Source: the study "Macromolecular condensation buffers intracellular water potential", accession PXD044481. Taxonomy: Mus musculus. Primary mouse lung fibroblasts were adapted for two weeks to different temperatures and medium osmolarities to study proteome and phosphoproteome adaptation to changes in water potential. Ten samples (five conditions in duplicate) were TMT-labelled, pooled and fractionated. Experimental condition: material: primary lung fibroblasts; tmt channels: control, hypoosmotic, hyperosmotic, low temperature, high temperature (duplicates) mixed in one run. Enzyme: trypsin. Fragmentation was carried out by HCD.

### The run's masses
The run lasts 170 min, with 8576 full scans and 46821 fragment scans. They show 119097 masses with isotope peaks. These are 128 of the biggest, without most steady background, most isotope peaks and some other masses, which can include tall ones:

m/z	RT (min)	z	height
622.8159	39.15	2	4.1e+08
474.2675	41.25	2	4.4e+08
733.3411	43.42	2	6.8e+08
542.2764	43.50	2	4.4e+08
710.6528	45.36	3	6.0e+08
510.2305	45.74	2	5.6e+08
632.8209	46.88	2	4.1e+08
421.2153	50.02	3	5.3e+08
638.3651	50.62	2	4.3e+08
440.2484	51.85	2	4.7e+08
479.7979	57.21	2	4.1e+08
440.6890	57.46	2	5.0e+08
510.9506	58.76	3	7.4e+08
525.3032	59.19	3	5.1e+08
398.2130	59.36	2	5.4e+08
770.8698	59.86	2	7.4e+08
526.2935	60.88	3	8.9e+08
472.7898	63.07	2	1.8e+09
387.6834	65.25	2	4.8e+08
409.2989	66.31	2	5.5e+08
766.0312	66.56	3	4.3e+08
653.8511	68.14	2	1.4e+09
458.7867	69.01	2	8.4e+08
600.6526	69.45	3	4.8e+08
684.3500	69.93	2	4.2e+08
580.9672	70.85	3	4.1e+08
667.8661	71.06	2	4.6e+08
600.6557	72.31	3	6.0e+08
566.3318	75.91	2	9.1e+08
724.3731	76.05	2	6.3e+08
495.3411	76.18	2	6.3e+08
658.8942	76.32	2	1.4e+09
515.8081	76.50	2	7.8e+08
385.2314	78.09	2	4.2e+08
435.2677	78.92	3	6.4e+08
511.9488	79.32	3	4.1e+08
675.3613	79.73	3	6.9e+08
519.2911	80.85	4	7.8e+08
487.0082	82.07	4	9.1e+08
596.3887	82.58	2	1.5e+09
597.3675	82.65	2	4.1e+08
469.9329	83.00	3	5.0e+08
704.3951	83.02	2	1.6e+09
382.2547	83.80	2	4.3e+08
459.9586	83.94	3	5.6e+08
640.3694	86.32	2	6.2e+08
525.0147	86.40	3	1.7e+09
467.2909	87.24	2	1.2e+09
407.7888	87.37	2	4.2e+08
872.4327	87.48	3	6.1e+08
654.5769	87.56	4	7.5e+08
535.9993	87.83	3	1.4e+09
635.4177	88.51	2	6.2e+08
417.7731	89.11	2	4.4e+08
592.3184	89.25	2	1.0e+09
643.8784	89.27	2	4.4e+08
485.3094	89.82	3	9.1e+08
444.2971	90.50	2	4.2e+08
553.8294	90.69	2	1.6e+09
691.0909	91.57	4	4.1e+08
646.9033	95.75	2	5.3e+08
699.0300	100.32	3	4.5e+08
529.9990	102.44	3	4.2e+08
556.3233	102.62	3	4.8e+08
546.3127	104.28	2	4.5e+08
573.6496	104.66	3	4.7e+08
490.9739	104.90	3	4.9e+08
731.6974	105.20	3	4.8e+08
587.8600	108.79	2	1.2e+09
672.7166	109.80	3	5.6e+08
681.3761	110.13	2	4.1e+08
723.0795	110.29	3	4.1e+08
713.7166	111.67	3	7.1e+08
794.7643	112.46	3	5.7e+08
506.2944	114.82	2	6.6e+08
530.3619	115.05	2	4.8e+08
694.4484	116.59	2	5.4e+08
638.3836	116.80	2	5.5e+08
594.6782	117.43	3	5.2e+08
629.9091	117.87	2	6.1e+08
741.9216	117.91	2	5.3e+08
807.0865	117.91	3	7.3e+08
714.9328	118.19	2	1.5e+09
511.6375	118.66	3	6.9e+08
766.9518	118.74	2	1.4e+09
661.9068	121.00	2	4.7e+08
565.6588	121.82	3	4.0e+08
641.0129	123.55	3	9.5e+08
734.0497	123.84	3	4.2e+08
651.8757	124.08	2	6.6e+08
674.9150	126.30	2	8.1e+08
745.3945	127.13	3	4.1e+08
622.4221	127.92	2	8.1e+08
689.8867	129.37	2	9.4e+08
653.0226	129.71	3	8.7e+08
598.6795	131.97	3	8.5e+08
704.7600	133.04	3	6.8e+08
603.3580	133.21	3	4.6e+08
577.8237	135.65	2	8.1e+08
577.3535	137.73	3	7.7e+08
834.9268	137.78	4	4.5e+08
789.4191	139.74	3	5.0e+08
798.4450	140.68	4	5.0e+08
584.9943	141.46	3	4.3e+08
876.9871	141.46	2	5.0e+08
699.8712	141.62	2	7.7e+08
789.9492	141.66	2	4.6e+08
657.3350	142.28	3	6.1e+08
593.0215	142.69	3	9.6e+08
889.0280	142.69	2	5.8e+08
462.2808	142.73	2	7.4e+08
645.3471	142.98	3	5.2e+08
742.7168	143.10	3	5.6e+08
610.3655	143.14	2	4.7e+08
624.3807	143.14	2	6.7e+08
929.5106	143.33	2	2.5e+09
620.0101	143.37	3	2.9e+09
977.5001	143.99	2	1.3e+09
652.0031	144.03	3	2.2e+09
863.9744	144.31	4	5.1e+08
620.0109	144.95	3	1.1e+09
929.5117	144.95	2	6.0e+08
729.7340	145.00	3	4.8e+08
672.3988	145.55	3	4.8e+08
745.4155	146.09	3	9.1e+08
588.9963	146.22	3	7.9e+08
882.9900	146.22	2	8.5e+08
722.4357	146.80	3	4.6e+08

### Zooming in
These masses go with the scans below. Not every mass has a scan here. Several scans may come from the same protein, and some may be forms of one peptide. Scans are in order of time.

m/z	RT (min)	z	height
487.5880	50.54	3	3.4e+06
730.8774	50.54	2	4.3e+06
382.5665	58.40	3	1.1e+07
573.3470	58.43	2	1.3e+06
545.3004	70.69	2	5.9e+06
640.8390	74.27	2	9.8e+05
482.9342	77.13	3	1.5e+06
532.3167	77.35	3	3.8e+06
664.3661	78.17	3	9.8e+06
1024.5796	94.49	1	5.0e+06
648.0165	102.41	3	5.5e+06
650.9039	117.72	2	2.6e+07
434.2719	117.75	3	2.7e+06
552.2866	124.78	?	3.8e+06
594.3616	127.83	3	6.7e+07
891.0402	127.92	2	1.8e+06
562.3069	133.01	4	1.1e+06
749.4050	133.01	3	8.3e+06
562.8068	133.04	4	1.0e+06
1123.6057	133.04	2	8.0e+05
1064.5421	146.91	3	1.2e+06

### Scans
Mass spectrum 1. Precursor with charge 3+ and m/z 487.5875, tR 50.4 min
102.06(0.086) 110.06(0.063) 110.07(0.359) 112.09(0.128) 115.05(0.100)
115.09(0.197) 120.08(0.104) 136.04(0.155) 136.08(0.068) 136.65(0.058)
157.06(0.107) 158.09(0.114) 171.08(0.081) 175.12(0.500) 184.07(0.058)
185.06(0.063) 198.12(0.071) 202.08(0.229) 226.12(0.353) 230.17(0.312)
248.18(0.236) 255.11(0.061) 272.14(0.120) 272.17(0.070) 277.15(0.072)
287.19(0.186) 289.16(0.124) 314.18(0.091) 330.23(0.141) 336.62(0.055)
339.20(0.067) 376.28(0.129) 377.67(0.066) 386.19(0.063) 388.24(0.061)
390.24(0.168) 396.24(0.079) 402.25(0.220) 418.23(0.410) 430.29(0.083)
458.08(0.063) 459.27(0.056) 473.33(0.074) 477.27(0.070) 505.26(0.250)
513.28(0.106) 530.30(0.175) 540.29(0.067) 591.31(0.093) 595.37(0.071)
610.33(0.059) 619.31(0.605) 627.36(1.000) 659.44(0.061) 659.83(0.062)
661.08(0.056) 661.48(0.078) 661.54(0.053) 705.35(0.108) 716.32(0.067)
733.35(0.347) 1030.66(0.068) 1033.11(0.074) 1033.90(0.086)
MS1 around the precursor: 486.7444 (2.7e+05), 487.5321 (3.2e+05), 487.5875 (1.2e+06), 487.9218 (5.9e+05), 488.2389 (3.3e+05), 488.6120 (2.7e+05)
What each peak is: 627.36 is y5; 619.31 is b4; 175.12 is y1; 418.23 is b2; 226.12 is PQ internal; 733.35 is b5; 230.17 is tag ion; 505.26 is b3; 202.08 is SN internal; 402.25 is y3; 287.19 is b1; 530.30 is y4; 390.24 is a2; 112.09 is immonium R-17; 289.16 is y2; 272.14 is y2-17; 158.09 is y1-17; 705.35 is a5; 513.28 is y4-17; 591.31 is a4; 314.18 is y5^2; 198.12 is PQ-28 internal; 477.27 is a3; 716.32 is b5-17; 339.20 is PQL internal; 610.33 is y5-17; 184.07 is SN-18 internal
What it could be: {"[TMT6plex]-GMSNNTPQLNR": 0.99}
Source protein: CCR4-NOT transcription complex subunit 2 (Cnot2, Q8C5L3)

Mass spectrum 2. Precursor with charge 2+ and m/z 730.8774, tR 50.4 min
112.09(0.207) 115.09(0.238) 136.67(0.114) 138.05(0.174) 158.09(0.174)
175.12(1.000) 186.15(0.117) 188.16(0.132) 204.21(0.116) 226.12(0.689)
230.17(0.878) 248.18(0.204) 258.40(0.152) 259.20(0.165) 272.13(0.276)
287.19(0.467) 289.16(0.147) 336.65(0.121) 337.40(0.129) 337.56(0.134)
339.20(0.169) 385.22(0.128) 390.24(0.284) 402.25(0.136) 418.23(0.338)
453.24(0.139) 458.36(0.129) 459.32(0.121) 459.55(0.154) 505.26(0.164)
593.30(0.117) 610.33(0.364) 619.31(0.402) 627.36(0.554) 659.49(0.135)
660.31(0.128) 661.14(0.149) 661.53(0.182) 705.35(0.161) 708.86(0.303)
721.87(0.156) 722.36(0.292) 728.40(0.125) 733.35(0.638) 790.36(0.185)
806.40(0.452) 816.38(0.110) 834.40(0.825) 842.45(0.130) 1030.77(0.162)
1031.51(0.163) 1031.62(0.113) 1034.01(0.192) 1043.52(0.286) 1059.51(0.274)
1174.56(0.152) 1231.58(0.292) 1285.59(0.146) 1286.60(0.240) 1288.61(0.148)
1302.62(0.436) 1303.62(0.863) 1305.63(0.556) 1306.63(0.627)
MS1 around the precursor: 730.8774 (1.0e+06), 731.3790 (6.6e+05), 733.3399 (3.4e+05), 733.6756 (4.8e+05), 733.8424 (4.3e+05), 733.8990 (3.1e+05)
Same neutral mass as scan 1, in a different charge state and at about the same time. Recurring here: that scan's b2, b3, b4, b5, y1, y2, y3 and y5.
What each peak is: 175.12 is y1; 230.17 is tag ion; 834.40 is b6; 226.12 is PQ internal; 733.35 is b5; 627.36 is y5; 287.19 is b1; 806.40 is a6; 619.31 is b4; 610.33 is y5-17; 418.23 is b2; 722.36 is precursor-17^2; 1043.52 is y9; 390.24 is a2; 272.13 is y2-17; 1059.51 is b8; 112.09 is immonium R-17; 158.09 is y1-17; 339.20 is PQL internal; 259.20 is a1; 505.26 is b3; 1031.51 is a8; 705.35 is a5; 721.87 is precursor-18^2; 1174.56 is y10; 289.16 is y2; 453.24 is PQLN internal; 402.25 is y3; 842.45 is y7; 385.22 is y3-17; 728.40 is y6; 816.38 is b6-18
What it could be: {"[TMT6plex]-GMSNNTPQLNR": 0.99}
Source protein: CCR4-NOT transcription complex subunit 2 (Cnot2, Q8C5L3)

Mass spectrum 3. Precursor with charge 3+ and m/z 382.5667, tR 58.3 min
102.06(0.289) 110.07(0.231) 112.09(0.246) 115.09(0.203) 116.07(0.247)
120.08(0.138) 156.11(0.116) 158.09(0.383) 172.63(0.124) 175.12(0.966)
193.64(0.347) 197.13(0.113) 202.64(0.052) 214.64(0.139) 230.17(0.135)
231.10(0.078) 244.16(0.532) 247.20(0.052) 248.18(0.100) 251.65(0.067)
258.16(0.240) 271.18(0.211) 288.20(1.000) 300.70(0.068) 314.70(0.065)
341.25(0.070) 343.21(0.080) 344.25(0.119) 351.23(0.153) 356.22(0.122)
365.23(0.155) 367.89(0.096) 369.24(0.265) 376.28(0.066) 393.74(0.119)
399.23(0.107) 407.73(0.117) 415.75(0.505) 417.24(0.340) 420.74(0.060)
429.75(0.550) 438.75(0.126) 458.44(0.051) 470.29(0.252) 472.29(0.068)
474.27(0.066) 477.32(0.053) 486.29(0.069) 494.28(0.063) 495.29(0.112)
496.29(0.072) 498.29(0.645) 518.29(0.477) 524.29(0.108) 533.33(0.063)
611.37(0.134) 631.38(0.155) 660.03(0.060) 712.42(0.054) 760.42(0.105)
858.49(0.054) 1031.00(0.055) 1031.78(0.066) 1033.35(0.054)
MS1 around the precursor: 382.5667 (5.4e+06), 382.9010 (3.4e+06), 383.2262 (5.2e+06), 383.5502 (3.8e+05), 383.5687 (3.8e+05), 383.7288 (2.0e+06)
What each peak is: 288.20 is y2; 175.12 is y1; 498.29 is b2-17; 429.75 is b5^2; 518.29 is y4; 158.09 is y1-17; 193.64 is b1^2; 417.24 is y3; 102.06 is immonium E; 112.09 is immonium R-17; 258.16 is b2^2; 271.18 is y2-17; 631.38 is y5; 365.23 is b4^2; 230.17 is tag ion; 611.37 is b3-17; 356.22 is b4-18^2; 399.23 is y3-18; 760.42 is y6; 231.10 is TE internal; 486.29 is b6^2; 314.70 is b3^2; 420.74 is b5-18^2; 712.42 is b4-17; 858.49 is b5
What it could be: {"[TMT6plex]-RELTELR": 0.99}
Source protein: Calcium-binding and coiled-coil domain-containing protein 1 (Calcoco1, Q8CGU1)

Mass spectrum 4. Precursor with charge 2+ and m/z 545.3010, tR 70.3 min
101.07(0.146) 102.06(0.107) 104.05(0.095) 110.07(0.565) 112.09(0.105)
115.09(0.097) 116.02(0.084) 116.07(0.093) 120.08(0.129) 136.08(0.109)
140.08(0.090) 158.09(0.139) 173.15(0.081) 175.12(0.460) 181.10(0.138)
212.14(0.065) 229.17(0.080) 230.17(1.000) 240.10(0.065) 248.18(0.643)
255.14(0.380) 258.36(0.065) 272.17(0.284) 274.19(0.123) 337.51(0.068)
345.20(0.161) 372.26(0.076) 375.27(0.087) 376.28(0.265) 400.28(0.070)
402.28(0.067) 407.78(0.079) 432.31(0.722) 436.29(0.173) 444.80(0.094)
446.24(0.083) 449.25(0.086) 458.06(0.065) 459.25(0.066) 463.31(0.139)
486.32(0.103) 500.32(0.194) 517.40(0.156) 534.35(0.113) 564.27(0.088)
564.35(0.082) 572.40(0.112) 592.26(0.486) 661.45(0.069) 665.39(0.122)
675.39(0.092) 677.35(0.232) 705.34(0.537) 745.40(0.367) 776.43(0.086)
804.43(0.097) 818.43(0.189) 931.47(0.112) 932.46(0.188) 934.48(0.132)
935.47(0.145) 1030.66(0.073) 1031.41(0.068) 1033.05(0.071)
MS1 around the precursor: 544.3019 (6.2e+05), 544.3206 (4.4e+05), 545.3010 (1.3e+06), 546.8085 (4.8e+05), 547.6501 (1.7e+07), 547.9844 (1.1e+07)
What each peak is: 230.17 is tag ion; 705.34 is b4; 592.26 is b3; 175.12 is y1; 255.14 is y2-17; 745.40 is y6; 272.17 is y2; 677.35 is a4; 818.43 is b5; 345.20 is b1; 158.09 is y1-17; 112.09 is immonium R-17; 564.27 is a3
What it could be: {"[TMT6plex]-DSC[Carbamidomethyl]LIPR": 0.99}
Source protein: Family with sequence similarity 107, member B (Fam107b, A0A2I3BR29)

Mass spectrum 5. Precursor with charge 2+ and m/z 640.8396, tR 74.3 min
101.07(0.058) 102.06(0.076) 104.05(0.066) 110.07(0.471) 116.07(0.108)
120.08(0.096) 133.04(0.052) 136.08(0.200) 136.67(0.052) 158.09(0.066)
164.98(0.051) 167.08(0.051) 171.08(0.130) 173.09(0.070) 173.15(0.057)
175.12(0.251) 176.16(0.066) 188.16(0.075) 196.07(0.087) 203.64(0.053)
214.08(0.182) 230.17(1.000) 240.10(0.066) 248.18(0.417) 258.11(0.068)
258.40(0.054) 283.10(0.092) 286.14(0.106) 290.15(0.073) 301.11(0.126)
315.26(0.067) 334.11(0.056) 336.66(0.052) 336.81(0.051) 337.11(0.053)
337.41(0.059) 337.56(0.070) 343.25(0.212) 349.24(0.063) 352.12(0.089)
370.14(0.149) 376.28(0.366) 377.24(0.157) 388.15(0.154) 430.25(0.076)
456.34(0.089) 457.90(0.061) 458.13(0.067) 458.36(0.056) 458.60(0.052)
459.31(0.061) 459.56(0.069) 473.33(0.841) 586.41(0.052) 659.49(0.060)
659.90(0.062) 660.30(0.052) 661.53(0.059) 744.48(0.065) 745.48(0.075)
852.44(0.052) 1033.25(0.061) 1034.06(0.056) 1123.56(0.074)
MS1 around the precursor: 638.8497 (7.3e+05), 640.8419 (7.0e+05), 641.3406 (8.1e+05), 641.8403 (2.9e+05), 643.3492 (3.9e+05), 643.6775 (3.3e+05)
What each peak is: none made
What it could be: unknown

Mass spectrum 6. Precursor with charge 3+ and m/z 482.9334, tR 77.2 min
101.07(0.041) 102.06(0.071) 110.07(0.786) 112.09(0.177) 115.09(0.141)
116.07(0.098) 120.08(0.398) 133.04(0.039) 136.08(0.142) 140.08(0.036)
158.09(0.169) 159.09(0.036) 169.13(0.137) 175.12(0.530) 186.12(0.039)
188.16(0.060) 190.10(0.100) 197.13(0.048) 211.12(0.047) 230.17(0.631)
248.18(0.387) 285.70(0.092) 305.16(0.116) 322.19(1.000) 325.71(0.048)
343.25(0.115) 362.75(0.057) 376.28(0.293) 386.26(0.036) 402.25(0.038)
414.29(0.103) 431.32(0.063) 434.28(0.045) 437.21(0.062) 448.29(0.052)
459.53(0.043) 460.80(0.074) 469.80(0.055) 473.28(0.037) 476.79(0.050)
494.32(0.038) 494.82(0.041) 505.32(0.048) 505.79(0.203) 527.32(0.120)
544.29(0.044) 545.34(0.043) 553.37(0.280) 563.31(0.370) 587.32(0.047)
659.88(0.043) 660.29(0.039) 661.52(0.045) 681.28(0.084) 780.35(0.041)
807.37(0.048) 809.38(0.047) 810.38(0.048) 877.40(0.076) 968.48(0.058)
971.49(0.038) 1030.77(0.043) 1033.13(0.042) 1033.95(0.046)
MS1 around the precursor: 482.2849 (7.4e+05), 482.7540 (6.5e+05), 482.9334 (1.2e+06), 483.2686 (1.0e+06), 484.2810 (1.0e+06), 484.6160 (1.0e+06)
What each peak is: 322.19 is y2; 230.17 is tag ion; 175.12 is y1; 120.08 is immonium F; 563.31 is b8^2; 553.37 is b3-17; 505.79 is b7^2; 112.09 is immonium R-17; 158.09 is y1-17; 169.13 is PV-28 internal; 305.16 is y2-17; 343.25 is b1; 414.29 is b2; 285.70 is b3^2; 681.28 is y5; 877.40 is y7; 102.06 is immonium E; 437.21 is y3; 448.29 is b6^2; 325.71 is b4-17^2; 197.13 is PV internal; 780.35 is y6
What it could be: {"[TMT6plex]-LARPVEDDFR": 0.99}
Source protein: Ankyrin repeat and IBR domain-containing protein 1 (Ankib1, Q6ZPS6)

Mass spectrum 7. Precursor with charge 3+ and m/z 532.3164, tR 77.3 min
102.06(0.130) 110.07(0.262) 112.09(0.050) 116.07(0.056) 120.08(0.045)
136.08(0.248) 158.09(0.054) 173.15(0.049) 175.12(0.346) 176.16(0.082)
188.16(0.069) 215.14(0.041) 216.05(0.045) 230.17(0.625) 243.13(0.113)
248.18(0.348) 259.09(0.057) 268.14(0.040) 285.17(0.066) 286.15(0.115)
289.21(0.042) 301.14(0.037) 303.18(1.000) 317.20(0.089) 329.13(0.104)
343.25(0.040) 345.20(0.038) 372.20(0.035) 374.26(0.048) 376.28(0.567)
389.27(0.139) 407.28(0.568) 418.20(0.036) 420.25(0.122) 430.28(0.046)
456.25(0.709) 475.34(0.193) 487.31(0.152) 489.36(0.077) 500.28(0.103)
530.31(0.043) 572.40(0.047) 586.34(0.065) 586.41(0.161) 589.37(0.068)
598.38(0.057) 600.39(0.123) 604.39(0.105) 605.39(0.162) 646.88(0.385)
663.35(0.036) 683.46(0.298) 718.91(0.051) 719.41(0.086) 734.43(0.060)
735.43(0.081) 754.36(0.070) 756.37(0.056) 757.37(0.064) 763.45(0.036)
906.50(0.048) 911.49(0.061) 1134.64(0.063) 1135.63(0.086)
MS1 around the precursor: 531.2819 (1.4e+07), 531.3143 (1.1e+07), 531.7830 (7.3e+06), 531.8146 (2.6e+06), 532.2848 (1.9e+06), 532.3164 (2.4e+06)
What each peak is: 303.18 is y2; 230.17 is tag ion; 646.88 is b8^2; 175.12 is y1; 136.08 is immonium Y; 487.31 is b3; 600.39 is b4; 286.15 is y2-17; 317.20 is b1; 589.37 is b7^2; 285.17 is y2-18; 158.09 is y1-17; 112.09 is immonium R-17; 572.40 is a4; 430.28 is b2; 530.31 is GK[TMT6plex]N[Deamidated] internal; 289.21 is a1; 418.20 is y3; 763.45 is b5
What it could be: {"[TMT6plex]-SLGLYGK[TMT6plex]N[Deamidated]QR": 0.99}
Source protein: Glutathione S-transferase P 2 (Gstp2, P46425) (or a close relative)

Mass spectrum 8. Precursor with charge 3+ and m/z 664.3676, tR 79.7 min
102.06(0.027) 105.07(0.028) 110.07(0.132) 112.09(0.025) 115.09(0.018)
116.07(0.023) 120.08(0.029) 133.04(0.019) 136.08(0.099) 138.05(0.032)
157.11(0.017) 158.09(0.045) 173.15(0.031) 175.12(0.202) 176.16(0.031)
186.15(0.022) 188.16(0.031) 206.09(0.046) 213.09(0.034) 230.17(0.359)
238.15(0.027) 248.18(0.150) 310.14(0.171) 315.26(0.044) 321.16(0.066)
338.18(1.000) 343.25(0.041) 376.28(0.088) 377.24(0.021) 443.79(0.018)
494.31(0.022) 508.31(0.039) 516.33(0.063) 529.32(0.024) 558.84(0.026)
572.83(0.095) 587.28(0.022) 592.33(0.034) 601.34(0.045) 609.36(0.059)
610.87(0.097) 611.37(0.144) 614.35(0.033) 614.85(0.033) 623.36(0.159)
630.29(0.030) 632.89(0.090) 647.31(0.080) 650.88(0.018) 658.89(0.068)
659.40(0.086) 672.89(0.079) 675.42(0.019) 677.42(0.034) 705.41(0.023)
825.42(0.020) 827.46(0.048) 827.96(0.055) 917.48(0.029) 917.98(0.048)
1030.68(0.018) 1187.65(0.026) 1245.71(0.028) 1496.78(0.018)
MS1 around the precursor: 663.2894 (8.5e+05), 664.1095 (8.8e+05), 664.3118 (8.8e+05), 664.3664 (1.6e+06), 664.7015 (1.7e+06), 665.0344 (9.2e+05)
What each peak is: 338.18 is y2; 230.17 is tag ion; 175.12 is y1; 310.14 is PPD internal; 623.36 is b7^2; 136.08 is immonium Y; 572.83 is b6^2; 647.31 is y5; 672.89 is b8^2; 321.16 is y2-17; 827.96 is b11^2 13C; 827.46 is b11^2; 158.09 is y1-17; 315.26 is a1; 343.25 is b1; 508.31 is b5^2; 213.09 is PD internal; 614.85 is b7-18^2 13C; 614.35 is b7-18^2; 630.29 is y5-17; 1245.71 is b7; 102.06 is immonium E; 112.09 is immonium R-17; 529.32 is b3; 443.79 is b4^2; 157.11 is y1-18
What it could be: {"[TMT6plex]-LGEK[TMT6plex]EETVPPDYR": 0.99}
Source protein: Calpastatin (Cast, P51125)

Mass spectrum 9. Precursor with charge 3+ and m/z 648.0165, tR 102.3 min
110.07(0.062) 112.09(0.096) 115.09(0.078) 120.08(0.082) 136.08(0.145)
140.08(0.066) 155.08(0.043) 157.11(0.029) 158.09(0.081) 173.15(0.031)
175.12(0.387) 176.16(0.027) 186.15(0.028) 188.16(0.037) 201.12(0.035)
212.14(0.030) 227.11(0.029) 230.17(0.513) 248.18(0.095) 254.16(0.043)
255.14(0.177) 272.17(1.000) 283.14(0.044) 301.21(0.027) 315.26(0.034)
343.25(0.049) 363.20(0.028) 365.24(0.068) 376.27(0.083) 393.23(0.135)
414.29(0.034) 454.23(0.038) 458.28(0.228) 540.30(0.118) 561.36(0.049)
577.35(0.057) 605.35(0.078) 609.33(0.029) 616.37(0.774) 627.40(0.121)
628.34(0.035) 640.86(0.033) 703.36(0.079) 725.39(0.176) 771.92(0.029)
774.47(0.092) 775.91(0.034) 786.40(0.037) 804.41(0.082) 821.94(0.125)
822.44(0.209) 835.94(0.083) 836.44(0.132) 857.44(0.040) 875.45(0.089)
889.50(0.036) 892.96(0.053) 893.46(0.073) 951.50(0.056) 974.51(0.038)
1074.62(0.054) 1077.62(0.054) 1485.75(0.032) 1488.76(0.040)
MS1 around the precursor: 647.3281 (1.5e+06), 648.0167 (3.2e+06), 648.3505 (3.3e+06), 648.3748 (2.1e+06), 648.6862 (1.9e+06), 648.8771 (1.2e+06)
What each peak is: 272.17 is y2; 230.17 is tag ion; 175.12 is y1; 255.14 is y2-17; 725.39 is y7; 136.08 is immonium Y; 393.23 is b1; 836.44 is b13^2 13C; 540.30 is b2; 112.09 is immonium R-17; 875.45 is b5; 835.94 is b13^2; 120.08 is immonium F; 804.41 is b4; 158.09 is y1-17; 703.36 is b3; 365.24 is a1; 951.50 is y9-17; 155.08 is PG internal; 254.16 is y2-18; 857.44 is b5-18; 974.51 is b6; 454.23 is PGLGE internal; 786.40 is b4-18; 628.34 is y6; 157.11 is y1-18; 609.33 is b8^2; 363.20 is y7^2
What it could be: {"[TMT6plex]-YFYTAVSRPGLGEPR": 0.99}
Source protein: MHC H-2K antigen (H2-K1, Q31142)

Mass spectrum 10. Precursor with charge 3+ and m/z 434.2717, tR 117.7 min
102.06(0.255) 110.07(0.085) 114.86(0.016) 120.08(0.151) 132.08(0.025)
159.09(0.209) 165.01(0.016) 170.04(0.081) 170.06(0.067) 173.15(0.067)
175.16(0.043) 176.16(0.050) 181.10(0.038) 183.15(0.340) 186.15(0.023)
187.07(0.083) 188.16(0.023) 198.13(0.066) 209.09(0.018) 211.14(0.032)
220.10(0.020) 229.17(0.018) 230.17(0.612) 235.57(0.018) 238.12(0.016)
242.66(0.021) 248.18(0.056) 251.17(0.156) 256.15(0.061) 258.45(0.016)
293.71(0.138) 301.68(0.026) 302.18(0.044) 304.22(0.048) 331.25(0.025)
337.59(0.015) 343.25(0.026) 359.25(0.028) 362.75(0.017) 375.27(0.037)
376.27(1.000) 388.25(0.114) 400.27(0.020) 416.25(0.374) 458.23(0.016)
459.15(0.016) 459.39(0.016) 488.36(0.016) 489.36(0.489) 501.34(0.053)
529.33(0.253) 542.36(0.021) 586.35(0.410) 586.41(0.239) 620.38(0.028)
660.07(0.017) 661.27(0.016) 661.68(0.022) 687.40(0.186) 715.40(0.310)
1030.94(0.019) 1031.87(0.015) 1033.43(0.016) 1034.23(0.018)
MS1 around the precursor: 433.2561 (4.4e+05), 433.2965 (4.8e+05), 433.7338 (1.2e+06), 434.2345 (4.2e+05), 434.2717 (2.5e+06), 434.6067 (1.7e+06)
What each peak is: 376.27 is y1; 230.17 is tag ion; 489.36 is y2; 586.35 is b3; 416.25 is b1; 183.15 is PI-28 internal; 715.40 is b4; 102.06 is immonium E; 529.33 is b2; 586.41 is y3; 159.09 is immonium W; 687.40 is a4; 293.71 is y3^2; 388.25 is a1; 187.07 is GE internal; 501.34 is a2; 211.14 is PI internal; 359.25 is y1-17
What it could be: {"[TMT6plex]-WLGEPIK[TMT6plex]": 0.95}
Source protein: Protein arginine N-methyltransferase 5 (Prmt5, Q8CIG8)

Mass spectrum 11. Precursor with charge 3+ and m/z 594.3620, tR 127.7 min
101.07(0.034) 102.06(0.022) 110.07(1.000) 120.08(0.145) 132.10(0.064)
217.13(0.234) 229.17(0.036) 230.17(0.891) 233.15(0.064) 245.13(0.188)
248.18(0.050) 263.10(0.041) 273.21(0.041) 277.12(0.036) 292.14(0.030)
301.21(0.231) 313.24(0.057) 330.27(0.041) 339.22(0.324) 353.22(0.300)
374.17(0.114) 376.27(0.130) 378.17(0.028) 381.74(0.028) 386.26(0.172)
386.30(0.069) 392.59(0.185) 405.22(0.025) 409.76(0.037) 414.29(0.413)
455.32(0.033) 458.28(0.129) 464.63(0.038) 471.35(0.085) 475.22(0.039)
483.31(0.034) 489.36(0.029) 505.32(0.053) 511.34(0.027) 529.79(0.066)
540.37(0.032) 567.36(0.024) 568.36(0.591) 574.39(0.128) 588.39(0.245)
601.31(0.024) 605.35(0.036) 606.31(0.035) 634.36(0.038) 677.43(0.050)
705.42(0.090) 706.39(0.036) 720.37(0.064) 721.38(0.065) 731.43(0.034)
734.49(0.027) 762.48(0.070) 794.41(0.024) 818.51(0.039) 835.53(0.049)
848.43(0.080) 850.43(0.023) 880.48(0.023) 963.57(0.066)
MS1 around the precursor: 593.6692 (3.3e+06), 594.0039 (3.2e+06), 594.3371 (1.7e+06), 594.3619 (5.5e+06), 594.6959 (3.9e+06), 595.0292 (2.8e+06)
What each peak is: 110.07 is immonium H; 230.17 is tag ion; 568.36 is b4; 414.29 is b2; 353.22 is b5^2; 588.39 is b7^2; 217.13 is PF-28 internal; 301.21 is b1; 245.13 is PF internal; 120.08 is immonium F; 374.17 is PFE internal; 705.42 is b5; 471.35 is LK[TMT6plex] internal; 762.48 is PGHLK[TMT6plex] internal; 386.30 is a2; 963.57 is y6; 132.10 is y1; 233.15 is y2; 677.43 is a5; 273.21 is a1; 818.51 is b6; 475.22 is PFET internal; 409.76 is b6^2; 277.12 is FE internal; 606.31 is y5; 731.43 is K[TMT6plex]PFE internal; 455.32 is K[TMT6plex]P internal; 540.37 is a4; 292.14 is PGH internal; 378.17 is FET internal; 511.34 is b3; 405.22 is LPGH internal; 102.06 is immonium E
What it could be: {"[TMT6plex]-ALPGHLK[TMT6plex]PFETL": 0.99}
Source protein: Glutathione S-transferase P 2 (Gstp2, P46425) (or a close relative)

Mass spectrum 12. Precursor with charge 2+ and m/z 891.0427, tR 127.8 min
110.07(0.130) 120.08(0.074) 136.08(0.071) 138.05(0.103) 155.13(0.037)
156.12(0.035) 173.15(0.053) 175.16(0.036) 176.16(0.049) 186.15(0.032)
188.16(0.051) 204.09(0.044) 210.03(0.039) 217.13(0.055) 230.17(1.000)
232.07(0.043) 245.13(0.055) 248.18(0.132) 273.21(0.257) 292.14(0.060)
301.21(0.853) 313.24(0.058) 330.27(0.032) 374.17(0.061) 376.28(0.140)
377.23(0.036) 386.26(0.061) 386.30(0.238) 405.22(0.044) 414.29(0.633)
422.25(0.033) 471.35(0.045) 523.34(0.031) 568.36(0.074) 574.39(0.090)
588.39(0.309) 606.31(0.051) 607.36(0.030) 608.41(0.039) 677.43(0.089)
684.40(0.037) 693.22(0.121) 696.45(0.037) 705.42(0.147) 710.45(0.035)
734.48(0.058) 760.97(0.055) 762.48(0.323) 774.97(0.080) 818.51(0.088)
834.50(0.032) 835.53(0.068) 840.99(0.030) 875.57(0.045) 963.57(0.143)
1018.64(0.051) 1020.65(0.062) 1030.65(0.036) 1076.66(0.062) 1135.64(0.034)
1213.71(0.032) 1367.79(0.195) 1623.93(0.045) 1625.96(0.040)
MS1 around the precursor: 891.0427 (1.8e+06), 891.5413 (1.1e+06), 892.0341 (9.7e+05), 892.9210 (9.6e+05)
The same neutral mass as scan 11, at another charge and at about the same time. Shared peaks include that scan's b1, b2, b4, b5, b6, b7^2, y5 and y6.
What each peak is: 230.17 is tag ion; 301.21 is b1; 414.29 is b2; 762.48 is PGHLK[TMT6plex] internal; 588.39 is b7^2; 273.21 is a1; 386.30 is a2; 1367.79 is y10; 705.42 is b5; 963.57 is y6; 110.07 is immonium H; 677.43 is a5; 818.51 is b6; 774.97 is b10^2; 120.08 is immonium F; 568.36 is b4; 1076.66 is y7; 374.17 is PFE internal; 292.14 is PGH internal; 217.13 is PF-28 internal; 245.13 is PF internal; 606.31 is y5; 471.35 is LK[TMT6plex] internal; 405.22 is LPGH internal; 608.41 is HLK[TMT6plex] internal; 684.40 is y10^2; 710.45 is b9^2; 1213.71 is y8; 607.36 is y8^2
What it could be: {"[TMT6plex]-ALPGHLK[TMT6plex]PFETL": 0.99}
Source protein: Glutathione S-transferase P 2 (Gstp2, P46425) (or a close relative)

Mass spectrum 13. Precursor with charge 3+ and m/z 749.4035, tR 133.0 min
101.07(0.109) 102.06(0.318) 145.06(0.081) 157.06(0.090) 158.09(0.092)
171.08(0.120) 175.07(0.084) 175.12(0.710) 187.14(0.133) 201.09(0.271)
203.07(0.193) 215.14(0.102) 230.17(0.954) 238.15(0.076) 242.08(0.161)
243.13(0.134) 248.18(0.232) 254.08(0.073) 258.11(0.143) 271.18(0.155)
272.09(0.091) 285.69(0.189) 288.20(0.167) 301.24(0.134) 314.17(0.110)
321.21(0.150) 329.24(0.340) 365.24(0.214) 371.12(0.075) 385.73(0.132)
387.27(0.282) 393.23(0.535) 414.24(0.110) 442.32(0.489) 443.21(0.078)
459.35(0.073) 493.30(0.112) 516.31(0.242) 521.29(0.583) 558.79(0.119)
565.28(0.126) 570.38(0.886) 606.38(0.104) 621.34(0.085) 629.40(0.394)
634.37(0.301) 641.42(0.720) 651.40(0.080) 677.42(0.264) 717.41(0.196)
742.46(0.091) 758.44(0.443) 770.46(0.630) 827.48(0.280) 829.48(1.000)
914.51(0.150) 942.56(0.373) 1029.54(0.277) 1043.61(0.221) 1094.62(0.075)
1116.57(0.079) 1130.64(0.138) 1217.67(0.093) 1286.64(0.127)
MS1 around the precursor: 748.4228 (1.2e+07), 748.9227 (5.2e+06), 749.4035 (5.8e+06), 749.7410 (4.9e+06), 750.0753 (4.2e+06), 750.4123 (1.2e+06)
What each peak is: 829.48 is y7; 230.17 is tag ion; 570.38 is b3; 641.42 is b4; 175.12 is y1; 770.46 is b5; 442.32 is b2; 758.44 is y6; 629.40 is y5; 942.56 is y8; 329.24 is b1; 102.06 is immonium E; 387.27 is y3; 827.48 is b6; 1029.54 is b8; 201.09 is AE internal; 516.31 is y4; 1043.61 is y9; 203.07 is SD internal; 288.20 is y2; 271.18 is y2-17; 914.51 is b7; 258.11 is AEG internal; 1130.64 is y10; 243.13 is EI internal; 301.24 is a1; 187.14 is TL-28 internal; 1286.64 is b11-18; 314.17 is LAE internal; 101.07 is immonium Q; 215.14 is TL internal; 1217.67 is y11; 158.09 is y1-17; 742.46 is a5; 157.06 is SS-18 internal; 175.07 is SS internal; 145.06 is GS internal; 1116.57 is b9; 443.21 is AEIE internal
What it could be: {"[TMT6plex]-VIQAEGSDSSTLAEIEVLR": 0.99}
Source protein: Leucine zipper protein 1 (Luzp1, Q8R4U7)

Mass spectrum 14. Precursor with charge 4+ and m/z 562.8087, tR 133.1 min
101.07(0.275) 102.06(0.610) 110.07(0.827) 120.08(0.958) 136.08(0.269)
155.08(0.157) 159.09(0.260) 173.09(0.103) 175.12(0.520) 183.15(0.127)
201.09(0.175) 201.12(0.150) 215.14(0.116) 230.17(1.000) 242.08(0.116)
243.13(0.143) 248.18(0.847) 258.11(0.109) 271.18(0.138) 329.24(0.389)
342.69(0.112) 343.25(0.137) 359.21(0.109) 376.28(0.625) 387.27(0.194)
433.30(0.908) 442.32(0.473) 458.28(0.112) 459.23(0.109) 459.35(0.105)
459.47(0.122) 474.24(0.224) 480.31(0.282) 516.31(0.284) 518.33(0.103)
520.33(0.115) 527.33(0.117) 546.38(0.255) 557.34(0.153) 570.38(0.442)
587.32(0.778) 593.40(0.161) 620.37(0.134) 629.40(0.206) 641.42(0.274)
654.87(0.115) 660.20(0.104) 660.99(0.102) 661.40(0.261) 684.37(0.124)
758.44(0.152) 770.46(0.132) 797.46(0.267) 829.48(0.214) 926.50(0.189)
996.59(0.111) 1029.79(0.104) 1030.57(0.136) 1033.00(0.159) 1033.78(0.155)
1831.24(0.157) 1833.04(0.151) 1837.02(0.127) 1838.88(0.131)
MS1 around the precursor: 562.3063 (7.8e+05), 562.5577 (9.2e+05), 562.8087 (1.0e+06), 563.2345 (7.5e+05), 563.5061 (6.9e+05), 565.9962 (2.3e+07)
What each peak is: 230.17 is tag ion; 102.06 is immonium E; 175.12 is y1; 442.32 is b2; 570.38 is b3; 329.24 is b1; 516.31 is y4; 101.07 is immonium Q; 641.42 is b4; 829.48 is y7; 629.40 is y5; 387.27 is y3; 758.44 is y6; 271.18 is y2-17; 770.46 is b5; 258.11 is AEG internal
What it could be: {"[TMT6plex]-VIQAEGSDSSTLAEIEVLR isolated at M+2": 0.99}
Source protein: Leucine zipper protein 1 (Luzp1, Q8R4U7)

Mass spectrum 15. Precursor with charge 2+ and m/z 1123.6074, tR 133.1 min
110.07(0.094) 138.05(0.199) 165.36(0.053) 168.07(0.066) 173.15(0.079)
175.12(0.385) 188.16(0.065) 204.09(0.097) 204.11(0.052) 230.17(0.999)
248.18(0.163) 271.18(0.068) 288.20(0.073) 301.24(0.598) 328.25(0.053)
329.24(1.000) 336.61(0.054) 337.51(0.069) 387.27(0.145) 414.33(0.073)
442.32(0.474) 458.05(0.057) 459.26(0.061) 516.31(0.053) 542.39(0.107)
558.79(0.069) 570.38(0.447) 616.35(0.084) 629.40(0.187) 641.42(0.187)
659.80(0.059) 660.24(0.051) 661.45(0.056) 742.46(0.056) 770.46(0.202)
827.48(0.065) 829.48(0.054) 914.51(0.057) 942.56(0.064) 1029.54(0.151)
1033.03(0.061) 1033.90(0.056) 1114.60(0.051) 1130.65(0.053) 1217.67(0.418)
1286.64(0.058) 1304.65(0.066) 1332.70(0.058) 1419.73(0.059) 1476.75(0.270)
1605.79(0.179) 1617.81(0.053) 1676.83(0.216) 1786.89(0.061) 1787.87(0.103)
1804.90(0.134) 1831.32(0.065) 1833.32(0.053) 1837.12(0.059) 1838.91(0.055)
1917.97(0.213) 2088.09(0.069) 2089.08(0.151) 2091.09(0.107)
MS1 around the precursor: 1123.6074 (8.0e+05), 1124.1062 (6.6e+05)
The same neutral mass as scan 13, in a different charge state and at about the same time. Shared peaks include that scan's y2, y3, y4, y5, y7, y8, y10 and y11.
What each peak is: 329.24 is b1; 230.17 is tag ion; 301.24 is a1; 442.32 is b2; 570.38 is b3; 1217.67 is y11; 175.12 is y1; 1476.75 is y14; 1676.83 is y16; 1917.97 is y18; 770.46 is b5; 629.40 is y5; 641.42 is b4; 1605.79 is y15; 1029.54 is b8; 387.27 is y3; 1804.90 is y17; 542.39 is a3; 1787.87 is y17-17; 414.33 is a2; 288.20 is y2; 271.18 is y2-17; 1304.65 is b11; 827.48 is b6; 942.56 is y8; 1786.89 is y17-18; 1419.73 is y13; 1332.70 is y12; 1286.64 is b11-18; 914.51 is b7; 742.46 is a5; 829.48 is y7; 1130.65 is y10; 1617.81 is b14; 516.31 is y4; 1114.60 is precursor-18^2
What it could be: {"[TMT6plex]-VIQAEGSDSSTLAEIEVLR": 0.99}
Source protein: Leucine zipper protein 1 (Luzp1, Q8R4U7)

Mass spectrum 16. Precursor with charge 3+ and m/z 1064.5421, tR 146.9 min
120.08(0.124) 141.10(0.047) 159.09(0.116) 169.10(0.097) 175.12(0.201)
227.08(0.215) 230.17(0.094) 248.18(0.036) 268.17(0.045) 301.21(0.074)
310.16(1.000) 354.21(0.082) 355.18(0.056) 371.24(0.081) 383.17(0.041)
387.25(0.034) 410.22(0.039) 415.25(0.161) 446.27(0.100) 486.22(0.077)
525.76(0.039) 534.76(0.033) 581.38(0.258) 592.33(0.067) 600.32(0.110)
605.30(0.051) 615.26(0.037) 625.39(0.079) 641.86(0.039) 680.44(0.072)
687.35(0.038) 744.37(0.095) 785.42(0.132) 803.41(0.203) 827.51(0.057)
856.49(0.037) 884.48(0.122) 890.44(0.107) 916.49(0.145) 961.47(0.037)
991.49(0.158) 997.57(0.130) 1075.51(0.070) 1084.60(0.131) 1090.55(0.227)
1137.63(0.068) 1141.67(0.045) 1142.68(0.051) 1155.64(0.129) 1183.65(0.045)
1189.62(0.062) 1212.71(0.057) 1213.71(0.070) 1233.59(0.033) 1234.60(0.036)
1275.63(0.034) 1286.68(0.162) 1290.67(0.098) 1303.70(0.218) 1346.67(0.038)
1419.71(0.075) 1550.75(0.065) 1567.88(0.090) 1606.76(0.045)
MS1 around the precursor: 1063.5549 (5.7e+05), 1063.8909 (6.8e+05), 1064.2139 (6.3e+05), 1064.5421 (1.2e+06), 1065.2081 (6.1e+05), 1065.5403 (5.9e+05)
What each peak is: 803.41 is b6; 175.12 is y1; 916.49 is b7; 120.08 is immonium F; 230.17 is tag ion; 1075.51 is y12; 605.30 is y7; 1183.65 is b10; 1346.67 is y15; 961.47 is y11; 1275.63 is y14
What it could be: {"[TMT6plex]-SPSQSSLPAVVVETFSATVNGAVEGSAGTGR": 0.90}
Source protein: Bridging integrator 1 (Bin1, A0A3Q4EBK4)

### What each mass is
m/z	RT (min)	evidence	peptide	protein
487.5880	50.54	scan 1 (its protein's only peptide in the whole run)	[TMT6plex]-GMSNNTPQLNR	Cnot2 (rests on one peptide)
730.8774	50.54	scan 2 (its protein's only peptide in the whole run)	[TMT6plex]-GMSNNTPQLNR	Cnot2 (rests on one peptide)
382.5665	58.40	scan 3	[TMT6plex]-RELTELR	Calcoco1
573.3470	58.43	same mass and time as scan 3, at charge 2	[TMT6plex]-RELTELR	Calcoco1
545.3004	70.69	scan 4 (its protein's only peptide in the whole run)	[TMT6plex]-DSC[Carbamidomethyl]LIPR	Fam107b (rests on one peptide)
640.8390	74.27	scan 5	unlabelled	-
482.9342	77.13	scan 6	[TMT6plex]-LARPVEDDFR	Ankib1
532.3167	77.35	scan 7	[TMT6plex]-SLGLYGK[TMT6plex]N[Deamidated]QR	Gstp2 (or a close relative)
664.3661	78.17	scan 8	[TMT6plex]-LGEK[TMT6plex]EETVPPDYR	Cast
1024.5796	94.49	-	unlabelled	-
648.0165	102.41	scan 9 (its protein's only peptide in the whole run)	[TMT6plex]-YFYTAVSRPGLGEPR	H2-K1 (rests on one peptide)
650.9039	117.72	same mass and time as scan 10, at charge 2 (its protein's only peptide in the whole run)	[TMT6plex]-WLGEPIK[TMT6plex]	Prmt5 (rests on one peptide)
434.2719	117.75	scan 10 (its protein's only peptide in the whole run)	[TMT6plex]-WLGEPIK[TMT6plex]	Prmt5 (rests on one peptide)
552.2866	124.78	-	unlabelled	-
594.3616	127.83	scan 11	[TMT6plex]-ALPGHLK[TMT6plex]PFETL	Gstp2 (or a close relative)
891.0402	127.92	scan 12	[TMT6plex]-ALPGHLK[TMT6plex]PFETL	Gstp2 (or a close relative)
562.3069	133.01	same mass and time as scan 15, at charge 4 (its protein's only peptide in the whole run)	[TMT6plex]-VIQAEGSDSSTLAEIEVLR	Luzp1 (rests on one peptide)
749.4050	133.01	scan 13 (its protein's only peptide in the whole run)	[TMT6plex]-VIQAEGSDSSTLAEIEVLR	Luzp1 (rests on one peptide)
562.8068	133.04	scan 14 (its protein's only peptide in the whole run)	[TMT6plex]-VIQAEGSDSSTLAEIEVLR isolated at M+2	Luzp1 (rests on one peptide)
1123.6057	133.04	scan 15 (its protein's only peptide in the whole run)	[TMT6plex]-VIQAEGSDSSTLAEIEVLR	Luzp1 (rests on one peptide)
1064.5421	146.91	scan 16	[TMT6plex]-SPSQSSLPAVVVETFSATVNGAVEGSAGTGR	Bin1

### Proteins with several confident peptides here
- Scans 7, 11 and 12: 2 peptides of Glutathione S-transferase P 2 (Gstp2, P46425). These scans cover residues 76-85 and 122-133 of its 210 residues. Each could also come from a close relative.